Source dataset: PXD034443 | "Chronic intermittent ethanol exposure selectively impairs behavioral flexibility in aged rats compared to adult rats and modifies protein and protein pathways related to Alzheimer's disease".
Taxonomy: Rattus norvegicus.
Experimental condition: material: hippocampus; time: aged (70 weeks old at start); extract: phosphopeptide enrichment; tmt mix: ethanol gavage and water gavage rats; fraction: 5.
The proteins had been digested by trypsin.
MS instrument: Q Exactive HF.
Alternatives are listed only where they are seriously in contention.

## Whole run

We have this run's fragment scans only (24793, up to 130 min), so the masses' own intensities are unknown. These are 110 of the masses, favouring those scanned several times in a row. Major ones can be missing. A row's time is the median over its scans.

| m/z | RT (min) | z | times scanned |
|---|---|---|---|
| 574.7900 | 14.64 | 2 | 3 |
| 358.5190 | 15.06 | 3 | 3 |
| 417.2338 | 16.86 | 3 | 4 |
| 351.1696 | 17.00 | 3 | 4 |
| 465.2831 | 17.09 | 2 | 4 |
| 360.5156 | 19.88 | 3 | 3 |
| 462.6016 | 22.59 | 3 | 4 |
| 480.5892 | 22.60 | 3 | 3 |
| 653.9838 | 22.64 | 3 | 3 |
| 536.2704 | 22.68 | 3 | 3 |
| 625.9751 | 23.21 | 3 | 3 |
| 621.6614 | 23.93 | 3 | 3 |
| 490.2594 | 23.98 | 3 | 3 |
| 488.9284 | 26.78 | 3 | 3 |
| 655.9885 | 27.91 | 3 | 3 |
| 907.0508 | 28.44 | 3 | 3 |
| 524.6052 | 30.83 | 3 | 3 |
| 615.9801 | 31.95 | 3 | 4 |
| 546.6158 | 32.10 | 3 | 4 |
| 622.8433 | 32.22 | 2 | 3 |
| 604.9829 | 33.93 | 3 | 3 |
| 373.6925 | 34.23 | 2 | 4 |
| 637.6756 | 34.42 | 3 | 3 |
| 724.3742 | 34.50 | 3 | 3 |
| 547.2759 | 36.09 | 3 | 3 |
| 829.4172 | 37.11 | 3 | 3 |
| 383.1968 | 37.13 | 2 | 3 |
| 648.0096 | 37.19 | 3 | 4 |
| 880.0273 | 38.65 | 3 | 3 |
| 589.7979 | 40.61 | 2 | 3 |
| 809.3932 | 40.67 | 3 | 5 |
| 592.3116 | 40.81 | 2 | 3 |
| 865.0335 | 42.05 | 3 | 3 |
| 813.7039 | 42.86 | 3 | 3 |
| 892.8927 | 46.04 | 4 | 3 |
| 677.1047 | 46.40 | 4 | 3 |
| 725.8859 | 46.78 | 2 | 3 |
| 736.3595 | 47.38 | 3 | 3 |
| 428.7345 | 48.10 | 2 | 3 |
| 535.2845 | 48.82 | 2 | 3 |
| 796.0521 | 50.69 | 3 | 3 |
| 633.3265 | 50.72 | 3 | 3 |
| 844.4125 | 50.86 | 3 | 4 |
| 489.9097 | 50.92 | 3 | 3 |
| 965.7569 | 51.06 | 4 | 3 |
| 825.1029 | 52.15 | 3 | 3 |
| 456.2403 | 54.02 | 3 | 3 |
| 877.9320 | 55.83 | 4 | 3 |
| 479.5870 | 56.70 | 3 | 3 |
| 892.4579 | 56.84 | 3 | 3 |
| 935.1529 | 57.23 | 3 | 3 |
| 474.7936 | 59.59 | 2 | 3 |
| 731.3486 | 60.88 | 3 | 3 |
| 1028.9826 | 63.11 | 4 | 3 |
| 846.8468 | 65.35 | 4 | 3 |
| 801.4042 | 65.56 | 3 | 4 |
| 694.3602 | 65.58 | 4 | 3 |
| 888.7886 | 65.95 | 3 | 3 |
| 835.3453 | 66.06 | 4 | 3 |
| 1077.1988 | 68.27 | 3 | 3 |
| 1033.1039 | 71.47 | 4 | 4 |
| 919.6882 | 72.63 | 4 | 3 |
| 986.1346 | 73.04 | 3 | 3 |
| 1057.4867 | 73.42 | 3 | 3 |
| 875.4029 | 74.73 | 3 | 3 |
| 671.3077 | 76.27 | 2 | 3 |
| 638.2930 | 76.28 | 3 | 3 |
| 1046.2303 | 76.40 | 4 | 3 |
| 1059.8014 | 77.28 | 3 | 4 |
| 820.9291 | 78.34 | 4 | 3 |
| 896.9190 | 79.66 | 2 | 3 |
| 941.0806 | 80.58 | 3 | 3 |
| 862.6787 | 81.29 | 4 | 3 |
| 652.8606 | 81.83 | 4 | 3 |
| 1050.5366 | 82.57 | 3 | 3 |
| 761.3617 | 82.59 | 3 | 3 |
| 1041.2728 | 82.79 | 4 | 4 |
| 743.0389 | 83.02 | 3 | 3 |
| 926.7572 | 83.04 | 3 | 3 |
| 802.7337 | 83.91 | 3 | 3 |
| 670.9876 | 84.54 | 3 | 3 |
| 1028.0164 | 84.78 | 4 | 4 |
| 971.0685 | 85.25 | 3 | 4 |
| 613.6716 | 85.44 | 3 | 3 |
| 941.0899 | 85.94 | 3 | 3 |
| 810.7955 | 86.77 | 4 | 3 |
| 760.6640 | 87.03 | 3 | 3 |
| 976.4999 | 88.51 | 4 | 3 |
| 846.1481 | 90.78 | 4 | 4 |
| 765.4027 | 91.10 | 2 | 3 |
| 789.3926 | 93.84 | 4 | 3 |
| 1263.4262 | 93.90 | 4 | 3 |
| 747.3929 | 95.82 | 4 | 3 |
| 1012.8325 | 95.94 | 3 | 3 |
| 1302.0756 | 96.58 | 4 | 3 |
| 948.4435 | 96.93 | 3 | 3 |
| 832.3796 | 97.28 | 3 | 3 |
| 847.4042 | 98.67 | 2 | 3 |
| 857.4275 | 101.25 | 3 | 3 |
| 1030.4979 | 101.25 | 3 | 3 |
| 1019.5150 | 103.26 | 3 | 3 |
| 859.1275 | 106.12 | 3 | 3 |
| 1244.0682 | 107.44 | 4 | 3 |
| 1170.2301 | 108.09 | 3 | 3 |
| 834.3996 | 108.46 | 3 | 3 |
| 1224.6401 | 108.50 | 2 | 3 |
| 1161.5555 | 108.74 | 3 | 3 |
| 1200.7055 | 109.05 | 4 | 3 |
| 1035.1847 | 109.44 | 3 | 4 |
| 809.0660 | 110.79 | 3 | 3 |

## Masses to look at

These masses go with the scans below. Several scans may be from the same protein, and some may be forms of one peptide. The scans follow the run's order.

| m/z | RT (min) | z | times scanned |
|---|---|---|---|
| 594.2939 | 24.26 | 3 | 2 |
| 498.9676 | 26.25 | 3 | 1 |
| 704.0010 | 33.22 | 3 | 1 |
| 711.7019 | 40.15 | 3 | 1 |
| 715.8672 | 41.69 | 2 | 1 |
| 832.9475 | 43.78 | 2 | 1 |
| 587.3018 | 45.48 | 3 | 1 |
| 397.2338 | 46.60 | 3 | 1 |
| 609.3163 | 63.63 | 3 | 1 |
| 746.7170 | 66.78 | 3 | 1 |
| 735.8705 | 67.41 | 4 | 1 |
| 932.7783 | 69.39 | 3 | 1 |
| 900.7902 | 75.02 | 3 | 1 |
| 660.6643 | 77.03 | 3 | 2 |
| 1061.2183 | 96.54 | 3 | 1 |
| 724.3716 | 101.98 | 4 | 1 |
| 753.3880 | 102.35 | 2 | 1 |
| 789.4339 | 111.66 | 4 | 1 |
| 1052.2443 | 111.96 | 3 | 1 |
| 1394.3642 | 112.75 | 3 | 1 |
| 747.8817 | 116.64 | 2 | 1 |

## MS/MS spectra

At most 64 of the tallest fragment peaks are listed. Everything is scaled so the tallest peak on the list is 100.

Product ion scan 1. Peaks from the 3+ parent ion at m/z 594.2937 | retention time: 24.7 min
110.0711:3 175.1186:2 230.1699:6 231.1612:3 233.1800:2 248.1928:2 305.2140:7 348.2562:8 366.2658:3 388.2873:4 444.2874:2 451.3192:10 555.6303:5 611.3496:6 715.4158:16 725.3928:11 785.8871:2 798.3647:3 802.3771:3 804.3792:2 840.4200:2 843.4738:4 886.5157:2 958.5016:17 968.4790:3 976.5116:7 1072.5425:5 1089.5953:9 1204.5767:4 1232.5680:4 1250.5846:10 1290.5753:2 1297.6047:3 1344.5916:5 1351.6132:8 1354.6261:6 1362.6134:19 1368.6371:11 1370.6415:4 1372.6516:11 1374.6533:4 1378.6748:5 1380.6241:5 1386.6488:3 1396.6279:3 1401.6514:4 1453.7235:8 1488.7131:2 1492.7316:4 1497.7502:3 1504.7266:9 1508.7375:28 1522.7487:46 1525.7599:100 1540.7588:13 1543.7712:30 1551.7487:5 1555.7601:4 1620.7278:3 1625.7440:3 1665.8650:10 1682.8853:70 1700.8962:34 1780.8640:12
Ranking:
#1 [+304.2071]-RQGS[+79.9663]QDNC[+57.0215]K[+304.2071] | 90%
Peak identities: 231.1612 -> b1++, 305.2140 -> cleaved tag, 451.3192 -> y1+, 611.3496 -> y2+, 715.4158 -> b4-H3PO4+, 725.3928 -> y3+, 840.4200 -> y4+, 843.4738 -> b5-H3PO4+, 958.5016 -> b6-H3PO4+, 968.4790 -> y5+, 1072.5425 -> b7-H3PO4+, 1232.5680 -> b8-H3PO4+, 1780.8640 -> precursor+

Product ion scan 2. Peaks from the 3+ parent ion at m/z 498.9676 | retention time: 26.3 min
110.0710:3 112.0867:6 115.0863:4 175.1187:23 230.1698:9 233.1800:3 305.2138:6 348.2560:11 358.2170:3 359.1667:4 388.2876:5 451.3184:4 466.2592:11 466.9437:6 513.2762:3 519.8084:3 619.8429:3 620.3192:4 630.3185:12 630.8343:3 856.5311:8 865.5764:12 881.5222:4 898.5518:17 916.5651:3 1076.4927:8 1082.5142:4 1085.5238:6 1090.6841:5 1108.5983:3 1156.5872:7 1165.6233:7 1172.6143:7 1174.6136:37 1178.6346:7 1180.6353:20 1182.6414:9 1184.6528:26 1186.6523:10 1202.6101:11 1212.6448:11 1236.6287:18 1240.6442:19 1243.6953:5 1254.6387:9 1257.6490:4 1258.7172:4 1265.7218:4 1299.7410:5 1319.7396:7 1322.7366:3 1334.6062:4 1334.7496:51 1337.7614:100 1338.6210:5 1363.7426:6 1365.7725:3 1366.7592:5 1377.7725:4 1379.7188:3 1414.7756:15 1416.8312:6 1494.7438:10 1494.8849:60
Ranking:
#1 [+304.2071]-QK[+304.2071]PQTER | 90%
Peak identities: 112.0867 -> R-NH3 immonium, 175.1187 -> y1+, 305.2138 -> cleaved tag, 630.3185 -> y5+, 865.5764 -> b2+, 1090.6841 -> b4+, 1494.8849 -> precursor+

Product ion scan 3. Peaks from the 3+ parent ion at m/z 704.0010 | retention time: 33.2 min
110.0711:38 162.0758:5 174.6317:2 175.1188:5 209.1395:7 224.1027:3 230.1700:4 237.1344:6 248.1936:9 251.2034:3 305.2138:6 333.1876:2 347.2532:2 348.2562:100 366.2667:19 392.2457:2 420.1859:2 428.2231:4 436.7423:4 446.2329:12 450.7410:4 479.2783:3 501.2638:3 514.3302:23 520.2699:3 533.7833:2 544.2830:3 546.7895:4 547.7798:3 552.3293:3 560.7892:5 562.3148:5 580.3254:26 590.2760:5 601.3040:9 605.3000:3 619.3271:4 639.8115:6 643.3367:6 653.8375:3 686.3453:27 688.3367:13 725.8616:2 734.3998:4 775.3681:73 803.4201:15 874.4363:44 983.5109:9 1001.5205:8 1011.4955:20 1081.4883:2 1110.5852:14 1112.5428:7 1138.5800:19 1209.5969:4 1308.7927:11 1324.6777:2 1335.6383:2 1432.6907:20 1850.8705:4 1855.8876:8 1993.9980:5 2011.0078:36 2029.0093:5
Ranking:
#1 [+304.2071]-SSTPGS[+79.9663]PTHVSSGPNASR | 99%
Peak identities: 110.0711 -> H immonium, 175.1188 -> y1+, 209.1395 -> int(HV-CO), 237.1344 -> int(HV), 305.2138 -> cleaved tag, 333.1876 -> y3+, 392.2457 -> b1+, 479.2783 -> b2+, 544.2830 -> y5+, 552.3293 -> a3+, 562.3148 -> b3-H2O+, 580.3254 -> b3+, 601.3040 -> y6+, 605.3000 -> y12++, 619.3271 -> b10-H3PO4++, 639.8115 -> y13-H3PO4++, 688.3367 -> y7+, 734.3998 -> b5+, 775.3681 -> y8+, 803.4201 -> b6-H3PO4+, 874.4363 -> y9+, 1001.5205 -> b8-H3PO4+, 1011.4955 -> y10+, 1081.4883 -> b8-H2O+, 1112.5428 -> y11+, 1138.5800 -> b9-H3PO4+, 1209.5969 -> y12+, 1324.6777 -> b11-H3PO4+, 1432.6907 -> y15-H3PO4+

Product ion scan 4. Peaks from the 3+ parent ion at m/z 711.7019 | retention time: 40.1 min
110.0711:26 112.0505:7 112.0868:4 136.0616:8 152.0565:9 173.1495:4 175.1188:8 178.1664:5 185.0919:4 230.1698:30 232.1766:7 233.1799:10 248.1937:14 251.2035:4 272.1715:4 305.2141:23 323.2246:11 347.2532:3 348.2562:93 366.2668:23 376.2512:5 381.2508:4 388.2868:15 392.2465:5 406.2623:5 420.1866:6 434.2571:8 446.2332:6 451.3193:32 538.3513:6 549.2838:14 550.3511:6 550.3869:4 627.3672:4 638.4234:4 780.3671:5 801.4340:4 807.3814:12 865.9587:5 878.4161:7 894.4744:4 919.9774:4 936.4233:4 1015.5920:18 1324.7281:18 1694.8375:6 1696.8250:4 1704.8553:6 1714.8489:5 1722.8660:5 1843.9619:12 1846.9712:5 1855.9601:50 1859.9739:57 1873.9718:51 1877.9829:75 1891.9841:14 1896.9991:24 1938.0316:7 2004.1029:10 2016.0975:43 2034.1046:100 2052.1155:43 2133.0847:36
Ranking:
#1 [+304.2071]-EDSGSS[+79.9663]SEK[+304.2071]SK[+304.2071] | 35%
#2 [+304.2071]-EDSGSSS[+79.9663]EK[+304.2071]SK[+304.2071] | 35%
#3 [+304.2071]-EDS[+79.9663]GSSSEK[+304.2071]SK[+304.2071] | 10%
The site of the modification is ambiguous.
Peak identities for the first candidate: 305.2141 -> cleaved tag, 406.2623 -> a1+, 434.2571 -> b1+, 451.3193 -> y1+, 538.3513 -> y2+, 549.2838 -> b2+, 550.3511 -> y4++, 780.3671 -> b5+, 801.4340 -> y10-H3PO4++, 936.4233 -> b7-H3PO4+, 2133.0847 -> precursor+

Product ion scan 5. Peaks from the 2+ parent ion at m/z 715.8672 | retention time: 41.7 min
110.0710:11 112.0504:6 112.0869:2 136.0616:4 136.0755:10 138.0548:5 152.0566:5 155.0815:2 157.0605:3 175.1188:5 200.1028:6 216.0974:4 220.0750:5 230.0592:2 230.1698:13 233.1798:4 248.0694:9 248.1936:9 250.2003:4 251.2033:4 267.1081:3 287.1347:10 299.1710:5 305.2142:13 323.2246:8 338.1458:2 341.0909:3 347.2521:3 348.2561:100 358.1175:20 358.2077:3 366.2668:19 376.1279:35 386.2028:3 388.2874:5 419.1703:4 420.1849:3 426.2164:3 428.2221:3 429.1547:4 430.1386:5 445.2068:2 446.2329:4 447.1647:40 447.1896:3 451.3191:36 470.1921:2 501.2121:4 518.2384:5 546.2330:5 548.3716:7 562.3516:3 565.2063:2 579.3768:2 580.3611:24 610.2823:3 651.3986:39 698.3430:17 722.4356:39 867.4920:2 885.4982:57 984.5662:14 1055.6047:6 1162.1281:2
Ranking:
#1 C[+57.0215]SQAVYAAEK[+304.2071] | 99%
Peak identities: 136.0755 -> Y immonium, 200.1028 -> int(QA), 216.0974 -> int(SQ), 220.0750 -> a2+, 230.0592 -> b2-H2O+, 248.0694 -> b2+, 287.1347 -> int(SQA), 299.1710 -> int(QAV), 305.2142 -> cleaved tag, 358.1175 -> b3-H2O+, 376.1279 -> b3+, 386.2028 -> int(SQAV), 419.1703 -> a4+, 429.1547 -> b4-H2O+, 430.1386 -> b4-NH3+, 447.1647 -> b4+, 451.3191 -> y1+, 518.2384 -> a5+, 546.2330 -> b5+, 562.3516 -> y2-H2O+, 580.3611 -> y2+, 651.3986 -> y3+, 722.4356 -> y4+, 867.4920 -> y5-H2O+, 885.4982 -> y5+, 984.5662 -> y6+, 1055.6047 -> y7+

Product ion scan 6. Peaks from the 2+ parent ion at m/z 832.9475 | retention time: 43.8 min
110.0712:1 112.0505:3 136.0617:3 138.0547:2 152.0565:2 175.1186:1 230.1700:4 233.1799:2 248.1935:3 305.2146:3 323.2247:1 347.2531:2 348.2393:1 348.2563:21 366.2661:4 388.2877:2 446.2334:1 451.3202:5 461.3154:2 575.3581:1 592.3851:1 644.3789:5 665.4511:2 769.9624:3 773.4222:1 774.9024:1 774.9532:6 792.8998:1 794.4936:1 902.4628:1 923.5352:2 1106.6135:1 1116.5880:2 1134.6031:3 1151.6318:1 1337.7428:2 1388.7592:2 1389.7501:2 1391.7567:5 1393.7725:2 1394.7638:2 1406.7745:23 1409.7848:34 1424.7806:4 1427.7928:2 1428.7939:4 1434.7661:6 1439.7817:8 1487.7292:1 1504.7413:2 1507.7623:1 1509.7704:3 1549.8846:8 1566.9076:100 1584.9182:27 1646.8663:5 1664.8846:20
Ranking:
#1 [+304.2071]-RNS[+79.9663]EETLK[+304.2071] | 90%
Peak identities: 305.2146 -> cleaved tag, 451.3202 -> y1+, 461.3154 -> b1+, 575.3581 -> b2+, 644.3789 -> b3-H3PO4+, 665.4511 -> y3+, 773.4222 -> b4-H3PO4+, 794.4936 -> y4+, 902.4628 -> b5-H3PO4+, 923.5352 -> y5+, 1116.5880 -> b7-H3PO4+, 1664.8846 -> precursor+

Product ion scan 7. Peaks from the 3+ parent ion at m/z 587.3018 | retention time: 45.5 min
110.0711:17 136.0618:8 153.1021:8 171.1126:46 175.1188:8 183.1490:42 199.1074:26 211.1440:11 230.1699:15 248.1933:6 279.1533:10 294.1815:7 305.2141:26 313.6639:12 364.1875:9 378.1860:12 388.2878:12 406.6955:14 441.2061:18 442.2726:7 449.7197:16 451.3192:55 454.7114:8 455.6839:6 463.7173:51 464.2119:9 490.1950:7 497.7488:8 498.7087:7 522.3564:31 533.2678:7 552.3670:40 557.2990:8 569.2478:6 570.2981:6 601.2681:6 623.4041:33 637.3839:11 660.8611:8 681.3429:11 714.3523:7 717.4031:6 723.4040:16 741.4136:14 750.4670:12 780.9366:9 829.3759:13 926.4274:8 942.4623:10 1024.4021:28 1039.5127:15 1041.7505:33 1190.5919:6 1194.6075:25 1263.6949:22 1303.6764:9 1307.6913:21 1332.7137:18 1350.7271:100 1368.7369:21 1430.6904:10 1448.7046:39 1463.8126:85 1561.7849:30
Ranking:
#1 [+304.2071]-HDS[+79.9663]EGNLATK[+304.2071] | 99%
Peak identities: 110.0711 -> H immonium, 279.1533 -> b2++, 305.2141 -> cleaved tag, 313.6639 -> b3-H3PO4++, 378.1860 -> b4-H3PO4++, 406.6955 -> b5-H3PO4++, 442.2726 -> b1+, 451.3192 -> y1+, 455.6839 -> b5++, 463.7173 -> b6-H3PO4++, 552.3670 -> y2+, 557.2990 -> b2+, 569.2478 -> b7++, 623.4041 -> y3+, 926.4274 -> b6-H3PO4+, 1024.4021 -> b6+, 1039.5127 -> b7-H3PO4+

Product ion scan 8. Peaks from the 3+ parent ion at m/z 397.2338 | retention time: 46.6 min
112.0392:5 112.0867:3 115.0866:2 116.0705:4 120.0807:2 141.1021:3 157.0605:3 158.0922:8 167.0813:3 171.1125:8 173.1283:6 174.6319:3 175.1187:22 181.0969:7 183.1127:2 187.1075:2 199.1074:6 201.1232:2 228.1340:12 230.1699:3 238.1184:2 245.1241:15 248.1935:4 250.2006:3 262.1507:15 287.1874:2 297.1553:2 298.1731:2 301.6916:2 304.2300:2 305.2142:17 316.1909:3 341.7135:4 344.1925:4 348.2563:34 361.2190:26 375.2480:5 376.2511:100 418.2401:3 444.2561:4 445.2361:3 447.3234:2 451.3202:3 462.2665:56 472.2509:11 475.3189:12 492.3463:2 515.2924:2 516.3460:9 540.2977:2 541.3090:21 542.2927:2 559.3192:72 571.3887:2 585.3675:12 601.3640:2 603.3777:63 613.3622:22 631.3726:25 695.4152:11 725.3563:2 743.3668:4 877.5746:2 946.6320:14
Ranking:
#1 [+304.2071]-AAPSLSPSR | 95%
Peak identities: 112.0867 -> R-NH3 immonium, 158.0922 -> y1-NH3+, 173.1283 -> int(SL-CO), 175.1187 -> y1+, 183.1127 -> int(SL-H2O), 201.1232 -> int(SL), 245.1241 -> y2-NH3+, 262.1507 -> y2+, 298.1731 -> int(PSL), 305.2142 -> cleaved tag, 348.2563 -> a1+, 376.2511 -> b1+, 516.3460 -> a3+, 541.3090 -> y5-H2O+, 542.2927 -> y5-NH3+, 559.3192 -> y5+, 603.3777 -> a4+, 613.3622 -> b4-H2O+, 631.3726 -> b4+

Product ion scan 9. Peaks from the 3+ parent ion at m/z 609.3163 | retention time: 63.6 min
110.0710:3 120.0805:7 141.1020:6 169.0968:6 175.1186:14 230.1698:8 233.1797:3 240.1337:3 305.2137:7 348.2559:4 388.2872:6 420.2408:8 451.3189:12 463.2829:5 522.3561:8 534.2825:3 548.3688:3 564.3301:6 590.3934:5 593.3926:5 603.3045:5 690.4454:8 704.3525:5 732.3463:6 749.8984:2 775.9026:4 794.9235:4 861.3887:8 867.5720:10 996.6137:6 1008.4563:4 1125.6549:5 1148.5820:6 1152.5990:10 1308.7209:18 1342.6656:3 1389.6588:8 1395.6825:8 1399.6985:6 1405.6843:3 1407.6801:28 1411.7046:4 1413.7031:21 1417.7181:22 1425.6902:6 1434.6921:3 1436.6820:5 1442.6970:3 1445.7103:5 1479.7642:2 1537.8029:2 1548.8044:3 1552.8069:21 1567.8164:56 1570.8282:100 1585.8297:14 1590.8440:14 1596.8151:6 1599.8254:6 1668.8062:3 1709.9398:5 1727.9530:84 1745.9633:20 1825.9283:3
Ranking:
#1 [+304.2071]-DNS[+79.9663]EEFLK[+304.2071]R | 99%
Peak identities: 120.0805 -> F immonium, 175.1186 -> y1+, 305.2137 -> cleaved tag, 420.2408 -> b1+, 534.2825 -> b2+, 590.3934 -> y2-NH3+, 732.3463 -> b4-H3PO4+, 861.3887 -> b5-H3PO4+, 867.5720 -> y4+, 996.6137 -> y5+, 1008.4563 -> b6-H3PO4+, 1125.6549 -> y6+, 1308.7209 -> y8-H3PO4+, 1389.6588 -> y8-NH3+, 1825.9283 -> precursor+

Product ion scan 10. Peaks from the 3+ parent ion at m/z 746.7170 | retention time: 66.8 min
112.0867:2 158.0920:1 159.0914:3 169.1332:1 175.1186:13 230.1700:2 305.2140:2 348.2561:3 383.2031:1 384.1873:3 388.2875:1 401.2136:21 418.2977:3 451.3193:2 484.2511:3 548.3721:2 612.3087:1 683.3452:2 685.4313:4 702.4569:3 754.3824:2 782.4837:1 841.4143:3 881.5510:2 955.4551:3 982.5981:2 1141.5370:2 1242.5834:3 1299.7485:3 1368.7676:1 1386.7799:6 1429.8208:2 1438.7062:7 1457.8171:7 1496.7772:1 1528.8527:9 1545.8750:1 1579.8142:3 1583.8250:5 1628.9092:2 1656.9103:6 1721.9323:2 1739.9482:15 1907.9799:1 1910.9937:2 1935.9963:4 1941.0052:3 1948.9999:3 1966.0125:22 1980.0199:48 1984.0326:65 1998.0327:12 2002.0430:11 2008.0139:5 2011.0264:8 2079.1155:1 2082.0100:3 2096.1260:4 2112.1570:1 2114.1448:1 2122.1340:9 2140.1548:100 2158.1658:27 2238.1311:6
Ranking:
#1 [+304.2071]-LQRPVTWNSAAQT[+79.9663]PER | 99%
Peak identities: 112.0867 -> R-NH3 immonium, 158.0920 -> y1-NH3+, 159.0914 -> W immonium, 175.1186 -> y1+, 305.2140 -> cleaved tag, 383.2031 -> y3-H2O+, 384.1873 -> y3-NH3+, 401.2136 -> y3+, 418.2977 -> b1+, 484.2511 -> y4-H3PO4+, 612.3087 -> y5-H3PO4+, 683.3452 -> y6-H3PO4+, 685.4313 -> b3-NH3+, 702.4569 -> b3+, 754.3824 -> y7-H3PO4+, 782.4837 -> b4-NH3+, 841.4143 -> y8-H3PO4+, 881.5510 -> b5-NH3+, 955.4551 -> y9-H3PO4+, 982.5981 -> b6-NH3+, 1141.5370 -> y10-H3PO4+, 1242.5834 -> y11-H3PO4+, 1299.7485 -> b8+, 1368.7676 -> b9-H2O+, 1386.7799 -> b9+, 1429.8208 -> a10+, 1438.7062 -> y13-H3PO4+, 1457.8171 -> b10+, 1528.8527 -> b11+, 1628.9092 -> a12+, 1656.9103 -> b12+, 1739.9482 -> b13-H3PO4+, 2238.1311 -> precursor+

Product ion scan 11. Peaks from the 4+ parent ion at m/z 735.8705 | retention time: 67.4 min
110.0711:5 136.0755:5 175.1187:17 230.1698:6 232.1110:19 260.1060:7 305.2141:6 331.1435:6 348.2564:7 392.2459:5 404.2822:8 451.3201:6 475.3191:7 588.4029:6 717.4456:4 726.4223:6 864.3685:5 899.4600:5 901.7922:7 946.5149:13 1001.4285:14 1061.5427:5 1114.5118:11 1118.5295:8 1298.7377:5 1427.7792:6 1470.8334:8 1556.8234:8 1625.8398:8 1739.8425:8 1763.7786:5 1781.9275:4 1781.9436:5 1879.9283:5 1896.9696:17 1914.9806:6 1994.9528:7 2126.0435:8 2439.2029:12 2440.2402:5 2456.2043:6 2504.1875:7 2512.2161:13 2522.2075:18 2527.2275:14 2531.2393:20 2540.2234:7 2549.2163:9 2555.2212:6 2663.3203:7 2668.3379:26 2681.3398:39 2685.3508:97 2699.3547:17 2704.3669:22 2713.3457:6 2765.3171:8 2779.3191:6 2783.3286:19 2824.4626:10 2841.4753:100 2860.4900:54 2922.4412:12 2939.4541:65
Ranking:
#1 [+304.2071]-VALENDDRS[+79.9663]EEEK[+304.2071]YTAVQR | 99%
Peak identities: 136.0755 -> Y immonium, 175.1187 -> y1+, 305.2141 -> cleaved tag, 404.2822 -> b1+, 475.3191 -> b2+, 588.4029 -> b3+, 717.4456 -> b4+, 946.5149 -> b6+, 1061.5427 -> b7+, 1298.7377 -> y8+, 1427.7792 -> y9+, 1556.8234 -> y10+, 1625.8398 -> y11-H3PO4+, 1781.9436 -> y12-H3PO4+, 1879.9283 -> y12+, 1896.9696 -> y13-H3PO4+, 1994.9528 -> y13+, 2126.0435 -> y15-H3PO4+, 2439.2029 -> y18-H3PO4+, 2522.2075 -> b16-NH3+

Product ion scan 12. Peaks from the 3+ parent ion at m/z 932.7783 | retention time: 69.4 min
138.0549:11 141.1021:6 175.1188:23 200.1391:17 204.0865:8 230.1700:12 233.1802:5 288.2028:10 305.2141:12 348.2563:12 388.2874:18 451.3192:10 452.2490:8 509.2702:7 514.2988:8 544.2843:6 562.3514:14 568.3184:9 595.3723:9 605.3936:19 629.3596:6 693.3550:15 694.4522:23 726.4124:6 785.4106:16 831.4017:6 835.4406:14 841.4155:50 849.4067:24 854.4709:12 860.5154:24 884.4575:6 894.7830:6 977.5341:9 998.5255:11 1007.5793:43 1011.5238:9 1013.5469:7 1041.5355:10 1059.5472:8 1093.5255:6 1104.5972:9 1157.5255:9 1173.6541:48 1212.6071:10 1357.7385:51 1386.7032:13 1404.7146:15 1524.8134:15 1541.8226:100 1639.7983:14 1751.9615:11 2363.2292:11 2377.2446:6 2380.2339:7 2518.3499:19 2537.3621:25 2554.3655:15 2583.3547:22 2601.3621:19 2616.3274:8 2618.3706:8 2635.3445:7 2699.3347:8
Ranking:
#1 [+304.2071]-M[+15.9949]GPSSS[+79.9663]PIPSPSPS[+79.9663]PTDSK[+304.2071]R | 80%
#2 [+304.2071]-M[+15.9949]GPSS[+79.9663]SPIPSPSPS[+79.9663]PTDSK[+304.2071]R | 15%
The site of the modification is ambiguous.
Peak identities for the first candidate: 175.1188 -> y1+, 305.2141 -> cleaved tag, 452.2490 -> b1+, 509.2702 -> b2+, 629.3596 -> b4-CH4SO+, 693.3550 -> b4+, 694.4522 -> y3+, 849.4067 -> b6-H3PO4+, 1007.5793 -> y6+, 1059.5472 -> b8-H3PO4+, 1093.5255 -> b8-CH4SO+, 1157.5255 -> b8+, 1173.6541 -> y8-H3PO4+, 1357.7385 -> y10-H3PO4+, 1541.8226 -> y12-H3PO4+, 1639.7983 -> y12+, 1751.9615 -> y14-H3PO4+

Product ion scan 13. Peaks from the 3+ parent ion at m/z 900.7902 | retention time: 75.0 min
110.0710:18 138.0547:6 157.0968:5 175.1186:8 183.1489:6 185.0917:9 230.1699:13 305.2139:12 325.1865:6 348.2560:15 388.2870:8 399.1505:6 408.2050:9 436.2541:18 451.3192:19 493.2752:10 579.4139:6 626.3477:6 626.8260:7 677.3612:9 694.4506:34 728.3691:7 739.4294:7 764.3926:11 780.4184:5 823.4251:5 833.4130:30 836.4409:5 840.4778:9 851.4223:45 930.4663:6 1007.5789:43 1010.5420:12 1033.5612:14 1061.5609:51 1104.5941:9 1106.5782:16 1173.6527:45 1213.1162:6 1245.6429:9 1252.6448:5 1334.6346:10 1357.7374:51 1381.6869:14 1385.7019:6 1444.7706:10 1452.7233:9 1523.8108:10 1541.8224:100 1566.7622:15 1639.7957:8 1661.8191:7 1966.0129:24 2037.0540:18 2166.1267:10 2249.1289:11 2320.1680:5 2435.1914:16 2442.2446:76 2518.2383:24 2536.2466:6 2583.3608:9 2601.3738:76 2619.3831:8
Ranking:
#1 [+304.2071]-MGPSSSPIPSPSPS[+79.9663]PTDSK[+304.2071]R | 95%
Peak identities: 157.0968 -> int(PS-CO), 175.1186 -> y1+, 185.0917 -> int(PS), 305.2139 -> cleaved tag, 436.2541 -> b1+, 493.2752 -> b2+, 677.3612 -> b4+, 694.4506 -> y3+, 764.3926 -> b5+, 823.4251 -> a6+, 833.4130 -> b6-H2O+, 851.4223 -> b6+, 930.4663 -> b7-H2O+, 1007.5789 -> y6+, 1033.5612 -> a8+, 1061.5609 -> b8+, 1173.6527 -> y8-H3PO4+, 1245.6429 -> b10+, 1357.7374 -> y10-H3PO4+, 1444.7706 -> y11-H3PO4+, 1541.8224 -> y12-H3PO4+, 1639.7957 -> y12+

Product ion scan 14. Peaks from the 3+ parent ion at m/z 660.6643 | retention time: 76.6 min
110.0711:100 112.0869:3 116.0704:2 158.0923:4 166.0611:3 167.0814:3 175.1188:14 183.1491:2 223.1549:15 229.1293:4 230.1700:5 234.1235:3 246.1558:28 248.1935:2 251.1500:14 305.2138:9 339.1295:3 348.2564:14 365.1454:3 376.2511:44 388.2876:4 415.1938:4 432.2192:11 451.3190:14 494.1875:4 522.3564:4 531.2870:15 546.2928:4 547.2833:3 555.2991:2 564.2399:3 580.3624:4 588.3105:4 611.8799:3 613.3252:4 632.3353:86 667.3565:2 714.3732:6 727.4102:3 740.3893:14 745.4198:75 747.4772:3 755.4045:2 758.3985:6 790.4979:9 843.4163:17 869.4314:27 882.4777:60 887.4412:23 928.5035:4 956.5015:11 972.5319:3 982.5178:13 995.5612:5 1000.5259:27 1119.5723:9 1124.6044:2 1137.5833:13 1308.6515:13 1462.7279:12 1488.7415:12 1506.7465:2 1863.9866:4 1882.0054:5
Ranking:
#1 [+304.2071]-APTS[+79.9663]DEIHITVGEAR | 85%
#2 [+304.2071]-APT[+79.9663]SDEIHITVGEAR | 15%
The site of the modification is ambiguous.
Peak identities for the first candidate: 110.0711 -> H immonium, 112.0869 -> R-NH3 immonium, 158.0923 -> y1-NH3+, 175.1188 -> y1+, 223.1549 -> int(IH-CO), 229.1293 -> y2-NH3+, 246.1558 -> y2+, 251.1500 -> int(IH), 305.2138 -> cleaved tag, 348.2564 -> a1+, 376.2511 -> b1+, 415.1938 -> y4-NH3+, 432.2192 -> y4+, 531.2870 -> y5+, 632.3353 -> y6+, 727.4102 -> y7-H2O+, 745.4198 -> y7+, 758.3985 -> b5-H3PO4+, 882.4777 -> y8+, 887.4412 -> b6-H3PO4+, 995.5612 -> y9+, 1000.5259 -> b7-H3PO4+, 1124.6044 -> y10+, 1137.5833 -> b8-H3PO4+, 1308.6515 -> y12-H3PO4+, 1506.7465 -> y14-H3PO4+

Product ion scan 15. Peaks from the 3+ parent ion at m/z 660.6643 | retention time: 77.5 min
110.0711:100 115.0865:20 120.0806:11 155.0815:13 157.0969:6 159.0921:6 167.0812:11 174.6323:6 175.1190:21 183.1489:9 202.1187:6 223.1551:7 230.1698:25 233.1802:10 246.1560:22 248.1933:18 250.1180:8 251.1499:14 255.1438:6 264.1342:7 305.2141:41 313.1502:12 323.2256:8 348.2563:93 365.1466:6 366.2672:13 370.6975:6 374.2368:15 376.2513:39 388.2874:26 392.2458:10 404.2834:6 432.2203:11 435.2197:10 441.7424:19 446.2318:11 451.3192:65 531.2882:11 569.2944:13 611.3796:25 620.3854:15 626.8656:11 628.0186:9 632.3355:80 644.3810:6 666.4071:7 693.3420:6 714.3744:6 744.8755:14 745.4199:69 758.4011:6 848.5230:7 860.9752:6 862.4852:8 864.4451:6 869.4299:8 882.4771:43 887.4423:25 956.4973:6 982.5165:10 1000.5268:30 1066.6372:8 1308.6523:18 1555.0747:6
The same precursor as scan 14. Shared peaks include scan 14's b1+, y1+, y2+, y4+, y5+, y6+, y7+ and y8+.
Ranking:
#1 [+304.2071]-APTS[+79.9663]DEIHITVGEAR | 85%
#2 [+304.2071]-APT[+79.9663]SDEIHITVGEAR | 15%
The site of the modification is ambiguous.
Peak identities for the first candidate: 110.0711 -> H immonium, 157.0969 -> int(VG), 175.1190 -> y1+, 223.1551 -> int(IH-CO), 246.1560 -> y2+, 251.1499 -> int(IH), 305.2141 -> cleaved tag, 348.2563 -> a1+, 376.2513 -> b1+, 432.2203 -> y4+, 441.7424 -> y8++, 531.2882 -> y5+, 569.2944 -> b8-H3PO4++, 632.3355 -> y6+, 745.4199 -> y7+, 758.4011 -> b5-H3PO4+, 882.4771 -> y8+, 887.4423 -> b6-H3PO4+, 1000.5268 -> b7-H3PO4+, 1308.6523 -> y12-H3PO4+

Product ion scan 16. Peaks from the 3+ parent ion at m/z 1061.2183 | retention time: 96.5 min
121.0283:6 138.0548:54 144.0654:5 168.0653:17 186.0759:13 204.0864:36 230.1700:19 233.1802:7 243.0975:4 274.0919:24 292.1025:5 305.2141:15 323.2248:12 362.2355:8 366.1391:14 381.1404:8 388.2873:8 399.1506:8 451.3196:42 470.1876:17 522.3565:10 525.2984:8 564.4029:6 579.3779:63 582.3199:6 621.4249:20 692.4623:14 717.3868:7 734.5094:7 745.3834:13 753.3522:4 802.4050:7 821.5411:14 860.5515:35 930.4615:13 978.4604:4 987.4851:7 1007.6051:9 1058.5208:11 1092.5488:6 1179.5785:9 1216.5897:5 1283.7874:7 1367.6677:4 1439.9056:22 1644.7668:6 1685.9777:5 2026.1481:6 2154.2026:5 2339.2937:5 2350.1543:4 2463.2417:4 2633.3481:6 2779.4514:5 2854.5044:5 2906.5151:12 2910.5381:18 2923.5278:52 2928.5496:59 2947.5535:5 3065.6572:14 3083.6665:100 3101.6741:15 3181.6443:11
Ranking:
#1 [+304.2071]-GYGYGQGAGTLS[+79.9663]MDK[+304.2071]GESLGIK[+304.2071] | 95%
Peak identities: 305.2141 -> cleaved tag, 362.2355 -> b1+, 451.3196 -> y1+, 525.2984 -> b2+, 564.4029 -> y2+, 582.3199 -> b3+, 621.4249 -> y3+, 717.3868 -> a4+, 734.5094 -> y4+, 745.3834 -> b4+, 802.4050 -> b5+, 821.5411 -> y5+, 930.4615 -> b6+, 987.4851 -> b7+, 1007.6051 -> y7+, 1058.5208 -> b8+, 1216.5897 -> b10+, 1439.9056 -> y8+, 1644.7668 -> b14-H3PO4+, 1685.9777 -> y10+, 2026.1481 -> y14-H3PO4+, 2154.2026 -> y16-H3PO4+, 2339.2937 -> y18-H3PO4+, 2350.1543 -> b18-H3PO4+, 2463.2417 -> b19-H3PO4+, 2633.3481 -> b21-H3PO4+, 3181.6443 -> precursor+

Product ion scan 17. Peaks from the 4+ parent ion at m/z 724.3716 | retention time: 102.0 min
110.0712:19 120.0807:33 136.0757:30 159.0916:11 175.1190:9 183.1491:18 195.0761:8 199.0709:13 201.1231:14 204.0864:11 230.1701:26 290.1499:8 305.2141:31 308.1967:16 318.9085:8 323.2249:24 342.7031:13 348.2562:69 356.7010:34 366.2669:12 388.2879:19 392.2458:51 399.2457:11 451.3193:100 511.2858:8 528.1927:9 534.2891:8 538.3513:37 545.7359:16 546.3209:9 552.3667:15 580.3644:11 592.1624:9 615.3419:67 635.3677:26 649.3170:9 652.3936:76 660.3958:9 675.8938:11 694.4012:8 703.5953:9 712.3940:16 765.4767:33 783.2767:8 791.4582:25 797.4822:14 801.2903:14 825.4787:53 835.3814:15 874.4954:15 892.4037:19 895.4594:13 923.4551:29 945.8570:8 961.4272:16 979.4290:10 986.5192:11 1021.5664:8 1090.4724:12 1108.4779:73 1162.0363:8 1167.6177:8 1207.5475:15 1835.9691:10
Ranking:
#1 [+304.2071]-SPGS[+79.9663]PLPPLPEDGEGSEVINSK[+304.2071] | 90%
Peak identities: 305.2141 -> cleaved tag, 308.1967 -> int(PLP), 392.2458 -> b1+, 451.3193 -> y1+, 528.1927 -> int(PEDGE), 534.2891 -> int(PPLPE), 538.3513 -> y2+, 546.3209 -> b3+, 615.3419 -> b4-H3PO4+, 635.3677 -> y3-NH3+, 649.3170 -> int(PPLPED), 652.3936 -> y3+, 712.3940 -> b5-H3PO4+, 765.4767 -> y4+, 825.4787 -> b6-H3PO4+, 895.4594 -> a6+, 923.4551 -> b6+, 986.5192 -> y16++

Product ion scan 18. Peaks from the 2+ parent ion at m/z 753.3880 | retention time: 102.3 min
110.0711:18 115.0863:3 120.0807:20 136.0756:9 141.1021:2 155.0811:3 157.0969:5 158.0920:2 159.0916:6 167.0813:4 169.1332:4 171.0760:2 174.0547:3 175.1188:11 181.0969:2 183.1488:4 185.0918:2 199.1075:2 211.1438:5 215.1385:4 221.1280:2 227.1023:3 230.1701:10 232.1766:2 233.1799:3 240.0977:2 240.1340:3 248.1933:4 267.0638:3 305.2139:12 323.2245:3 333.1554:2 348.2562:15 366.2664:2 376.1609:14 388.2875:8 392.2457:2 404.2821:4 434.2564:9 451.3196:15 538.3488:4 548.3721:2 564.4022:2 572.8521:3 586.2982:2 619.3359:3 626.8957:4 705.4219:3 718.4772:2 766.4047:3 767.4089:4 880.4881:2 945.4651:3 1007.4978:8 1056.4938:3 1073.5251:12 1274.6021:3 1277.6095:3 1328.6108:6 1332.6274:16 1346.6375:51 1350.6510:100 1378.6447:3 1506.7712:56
Ranking: no confident match

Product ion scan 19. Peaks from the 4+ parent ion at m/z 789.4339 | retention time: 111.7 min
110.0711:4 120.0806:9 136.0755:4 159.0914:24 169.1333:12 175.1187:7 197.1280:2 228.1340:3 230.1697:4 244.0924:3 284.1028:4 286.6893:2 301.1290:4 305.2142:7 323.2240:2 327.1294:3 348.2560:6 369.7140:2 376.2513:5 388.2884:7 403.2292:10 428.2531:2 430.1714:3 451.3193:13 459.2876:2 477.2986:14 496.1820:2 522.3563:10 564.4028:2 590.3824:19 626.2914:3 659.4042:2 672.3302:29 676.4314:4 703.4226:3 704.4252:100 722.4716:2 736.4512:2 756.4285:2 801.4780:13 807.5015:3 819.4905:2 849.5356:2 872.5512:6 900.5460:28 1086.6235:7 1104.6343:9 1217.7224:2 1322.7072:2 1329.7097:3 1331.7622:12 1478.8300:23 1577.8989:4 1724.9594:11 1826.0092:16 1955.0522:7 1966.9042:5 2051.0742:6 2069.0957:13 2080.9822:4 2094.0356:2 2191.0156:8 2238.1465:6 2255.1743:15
Ranking:
#1 [+304.2071]-ATLNPVWNETFVFNLK[+304.2071]PGDVER | 99%
Peak identities: 120.0806 -> F immonium, 159.0914 -> W immonium, 169.1333 -> int(PV-CO), 175.1187 -> y1+, 197.1280 -> int(PV), 228.1340 -> int(LN), 244.0924 -> int(NE), 301.1290 -> int(WN), 305.2142 -> cleaved tag, 348.2560 -> a1+, 376.2513 -> b1+, 403.2292 -> y3+, 430.1714 -> int(WNE), 459.2876 -> b2-H2O+, 477.2986 -> b2+, 590.3824 -> b3+, 626.2914 -> int(PVWNE), 672.3302 -> y6+, 676.4314 -> a4+, 704.4252 -> b4+, 801.4780 -> b5+, 807.5015 -> int(FNLK[+304.2071]), 872.5512 -> a6+, 900.5460 -> b6+, 1086.6235 -> b7+, 1104.6343 -> y7+, 1217.7224 -> y8+, 1329.7097 -> b9+, 1331.7622 -> y9+, 1478.8300 -> y10+, 1577.8989 -> y11+, 1724.9594 -> y12+, 1826.0092 -> y13+, 1955.0522 -> y14+, 2051.0742 -> b15+, 2069.0957 -> y15+, 2238.1465 -> y16-NH3+, 2255.1743 -> y16+

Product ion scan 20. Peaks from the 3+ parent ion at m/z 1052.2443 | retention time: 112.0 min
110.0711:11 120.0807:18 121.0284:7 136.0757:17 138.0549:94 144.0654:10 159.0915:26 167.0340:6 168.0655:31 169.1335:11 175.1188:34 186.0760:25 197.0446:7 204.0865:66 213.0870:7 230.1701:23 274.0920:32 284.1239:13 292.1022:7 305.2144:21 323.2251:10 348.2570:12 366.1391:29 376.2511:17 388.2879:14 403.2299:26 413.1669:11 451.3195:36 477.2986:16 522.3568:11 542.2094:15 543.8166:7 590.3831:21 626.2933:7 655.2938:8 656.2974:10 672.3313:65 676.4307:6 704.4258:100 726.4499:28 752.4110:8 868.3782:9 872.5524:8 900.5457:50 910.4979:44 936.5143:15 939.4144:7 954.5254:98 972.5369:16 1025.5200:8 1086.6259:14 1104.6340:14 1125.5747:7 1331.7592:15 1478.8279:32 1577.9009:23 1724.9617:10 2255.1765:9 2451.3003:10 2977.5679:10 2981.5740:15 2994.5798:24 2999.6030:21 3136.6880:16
Same neutral mass as scan 19, in a different charge state and at about the same time. The peaks in common include scan 19's y3+, y6+, y7+, y9+, y10+, y11+, y12+ and y16+.
Ranking:
#1 [+304.2071]-ATLNPVWNETFVFNLK[+304.2071]PGDVER | 99%
Peak identities: 120.0807 -> F immonium, 159.0915 -> W immonium, 175.1188 -> y1+, 305.2144 -> cleaved tag, 348.2570 -> a1+, 376.2511 -> b1+, 403.2299 -> y3+, 477.2986 -> b2+, 543.8166 -> y7-H2O++, 590.3831 -> b3+, 626.2933 -> int(PVWNE), 672.3313 -> y6+, 676.4307 -> a4+, 704.4258 -> b4+, 872.5524 -> a6+, 900.5457 -> b6+, 1086.6259 -> b7+, 1104.6340 -> y7+, 1331.7592 -> y9+, 1478.8279 -> y10+, 1577.9009 -> y11+, 1724.9617 -> y12+, 2255.1765 -> y16+, 2451.3003 -> y18+

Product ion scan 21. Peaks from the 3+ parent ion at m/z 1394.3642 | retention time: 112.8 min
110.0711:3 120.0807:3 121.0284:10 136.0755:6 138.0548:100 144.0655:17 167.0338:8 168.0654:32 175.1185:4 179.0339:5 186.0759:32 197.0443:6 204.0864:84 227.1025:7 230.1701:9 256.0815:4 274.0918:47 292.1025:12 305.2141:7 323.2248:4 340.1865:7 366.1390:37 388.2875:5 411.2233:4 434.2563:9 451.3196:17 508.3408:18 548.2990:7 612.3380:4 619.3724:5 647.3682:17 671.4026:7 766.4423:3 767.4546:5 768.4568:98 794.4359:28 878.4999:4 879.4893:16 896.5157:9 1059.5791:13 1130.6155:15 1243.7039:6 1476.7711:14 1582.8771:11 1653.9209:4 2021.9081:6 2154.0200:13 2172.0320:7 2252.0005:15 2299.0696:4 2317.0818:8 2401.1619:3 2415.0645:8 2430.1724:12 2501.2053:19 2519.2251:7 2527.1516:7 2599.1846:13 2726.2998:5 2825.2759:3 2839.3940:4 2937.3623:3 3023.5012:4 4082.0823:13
Ranking:
#1 [+304.2071]-ENVFPGS[+79.9663]TTRTFC[+57.0215]GTPDYIAPEIIAYQPYGK[+304.2071] | 35%
#2 [+304.2071]-ENVFPGSTTRTFC[+57.0215]GT[+79.9663]PDYIAPEIIAYQPYGK[+304.2071] | 25%
#3 [+304.2071]-ENVFPGSTTRT[+79.9663]FC[+57.0215]GTPDYIAPEIIAYQPYGK[+304.2071] | 15%
#4 [+304.2071]-ENVFPGST[+79.9663]TRTFC[+57.0215]GTPDYIAPEIIAYQPYGK[+304.2071] | 10%
The site of the modification is ambiguous.
Peak identities for the first candidate: 120.0807 -> F immonium, 136.0755 -> Y immonium, 227.1025 -> int(PE), 305.2141 -> cleaved tag, 340.1865 -> int(PEI), 411.2233 -> int(IAPE), 434.2563 -> b1+, 451.3196 -> y1+, 508.3408 -> y2+, 548.2990 -> b2+, 619.3724 -> a3+, 647.3682 -> b3+, 671.4026 -> y3+, 766.4423 -> a4+, 768.4568 -> y4+, 794.4359 -> b4+, 879.4893 -> y5-NH3+, 896.5157 -> y5+, 1059.5791 -> y6+, 1130.6155 -> y7+, 1243.7039 -> y8+, 1476.7711 -> b11-H3PO4+, 1582.8771 -> y11+, 1653.9209 -> y12+, 2021.9081 -> b15-H2O+, 2154.0200 -> b17-H3PO4+, 2252.0005 -> b17+, 2317.0818 -> b18-H3PO4+, 2415.0645 -> b18+, 2430.1724 -> b19-H3PO4+, 2501.2053 -> b20-H3PO4+, 2599.1846 -> b20+, 2825.2759 -> b22+

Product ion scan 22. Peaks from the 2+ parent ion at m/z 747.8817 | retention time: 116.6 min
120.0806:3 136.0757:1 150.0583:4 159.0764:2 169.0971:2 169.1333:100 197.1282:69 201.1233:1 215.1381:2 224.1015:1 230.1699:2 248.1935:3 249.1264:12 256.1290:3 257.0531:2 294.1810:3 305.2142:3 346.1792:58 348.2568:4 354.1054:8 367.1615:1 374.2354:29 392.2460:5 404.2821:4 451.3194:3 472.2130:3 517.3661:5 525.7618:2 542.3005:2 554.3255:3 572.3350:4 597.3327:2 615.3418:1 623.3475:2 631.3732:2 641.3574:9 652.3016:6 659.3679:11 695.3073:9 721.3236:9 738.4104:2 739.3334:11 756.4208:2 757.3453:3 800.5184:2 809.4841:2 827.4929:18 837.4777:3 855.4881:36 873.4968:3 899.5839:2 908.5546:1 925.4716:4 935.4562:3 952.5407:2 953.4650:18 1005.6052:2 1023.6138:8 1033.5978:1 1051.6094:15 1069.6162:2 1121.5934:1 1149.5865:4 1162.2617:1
Ranking:
#1 [+304.2071]-S[+79.9663]PTSPVPVPVM | 90%
#2 [+304.2071]-SPTS[+79.9663]PVPVPVM | 5%
The site of the modification is ambiguous.
Peak identities for the first candidate: 150.0583 -> y1+, 249.1264 -> y2+, 294.1810 -> int(PVP), 305.2142 -> cleaved tag, 346.1792 -> y3+, 472.2130 -> b1+, 542.3005 -> y5+, 572.3350 -> b3-H3PO4+, 652.3016 -> b3-H2O+, 659.3679 -> b4-H3PO4+, 739.3334 -> b4-H2O+, 756.4208 -> b5-H3PO4+, 757.3453 -> b4+, 855.4881 -> b6-H3PO4+, 925.4716 -> a6+, 935.4562 -> b6-H2O+, 952.5407 -> b7-H3PO4+, 953.4650 -> b6+, 1051.6094 -> b8-H3PO4+, 1121.5934 -> a8+, 1149.5865 -> b8+

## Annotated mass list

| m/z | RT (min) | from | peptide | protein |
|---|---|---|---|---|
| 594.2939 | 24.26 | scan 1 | [+304.2071]-RQGS[+79.9663]QDNC[+57.0215]K[+304.2071] | Rftn2 |
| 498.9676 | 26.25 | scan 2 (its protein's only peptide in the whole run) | [+304.2071]-QK[+304.2071]PQTER | Eef1g (rests on one peptide) |
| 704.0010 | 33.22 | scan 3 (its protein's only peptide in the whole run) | [+304.2071]-SSTPGS[+79.9663]PTHVSSGPNASR | Hapstr1 (rests on one peptide) |
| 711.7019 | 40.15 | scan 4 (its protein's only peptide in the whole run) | [+304.2071]-EDSGSS[+79.9663]SEK[+304.2071]SK[+304.2071] (site uncertain) | Slco1c1 (rests on one peptide) |
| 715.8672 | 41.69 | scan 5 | C[+57.0215]SQAVYAAEK[+304.2071] | Csrp1 |
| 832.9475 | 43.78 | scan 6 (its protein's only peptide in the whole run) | [+304.2071]-RNS[+79.9663]EETLK[+304.2071] | Camk4 (rests on one peptide) |
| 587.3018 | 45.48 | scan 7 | [+304.2071]-HDS[+79.9663]EGNLATK[+304.2071] | Rftn2 |
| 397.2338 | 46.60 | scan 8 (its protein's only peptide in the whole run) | [+304.2071]-AAPSLSPSR | Hnrnpdl (rests on one peptide) |
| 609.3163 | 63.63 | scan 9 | [+304.2071]-DNS[+79.9663]EEFLK[+304.2071]R | Atxn2 |
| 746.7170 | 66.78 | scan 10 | [+304.2071]-LQRPVTWNSAAQT[+79.9663]PER | Rftn2 |
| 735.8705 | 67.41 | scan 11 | [+304.2071]-VALENDDRS[+79.9663]EEEK[+304.2071]YTAVQR | Atxn2 |
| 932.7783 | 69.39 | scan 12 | [+304.2071]-M[+15.9949]GPSSS[+79.9663]PIPSPSPS[+79.9663]PTDSK[+304.2071]R (site uncertain) | Prkcg |
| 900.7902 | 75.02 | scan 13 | [+304.2071]-MGPSSSPIPSPSPS[+79.9663]PTDSK[+304.2071]R | Prkcg |
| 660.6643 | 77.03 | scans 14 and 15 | [+304.2071]-APTS[+79.9663]DEIHITVGEAR (site uncertain) | Prkcg |
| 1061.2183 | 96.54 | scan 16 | [+304.2071]-GYGYGQGAGTLS[+79.9663]MDK[+304.2071]GESLGIK[+304.2071] | Csrp1 |
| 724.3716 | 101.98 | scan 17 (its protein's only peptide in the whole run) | [+304.2071]-SPGS[+79.9663]PLPPLPEDGEGSEVINSK[+304.2071] | Lin37 (rests on one peptide) |
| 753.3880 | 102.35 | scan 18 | unknown | - |
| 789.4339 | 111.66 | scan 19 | [+304.2071]-ATLNPVWNETFVFNLK[+304.2071]PGDVER | Prkcg |
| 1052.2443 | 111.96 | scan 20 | [+304.2071]-ATLNPVWNETFVFNLK[+304.2071]PGDVER | Prkcg |
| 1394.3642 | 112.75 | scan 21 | [+304.2071]-ENVFPGS[+79.9663]TTRTFC[+57.0215]GTPDYIAPEIIAYQPYGK[+304.2071] (site uncertain) | Prkcg |
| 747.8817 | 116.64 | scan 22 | [+304.2071]-S[+79.9663]PTSPVPVPVM (site uncertain) | Prkcg |

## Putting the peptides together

- Scans 1, 7 and 10: 3 peptides of Raftlin family member 2 (Rftn2, A0ABK0LKZ9). These scans cover residues 186-194, 378-387 and 392-407 of its 506 residues.
- Scans 5 and 16: 2 peptides of Cysteine and glycine-rich protein 1 (Csrp1, P47875). These scans cover residues 70-91 and 122-131 of its 193 residues.
- Scans 9 and 11: 2 peptides of Ataxin 2 (Atxn2, A0A8I6GHJ9). These scans cover residues 530-538 and 559-577 of its 1387 residues.
- Scans 12, 13, 14, 15, 19, 20, 21 and 22: 5 peptides of Protein kinase C gamma type (Prkcg, P63319). These scans cover residues 167-181, 217-238, 317-336, 504-534 and 687-697 of its 697 residues.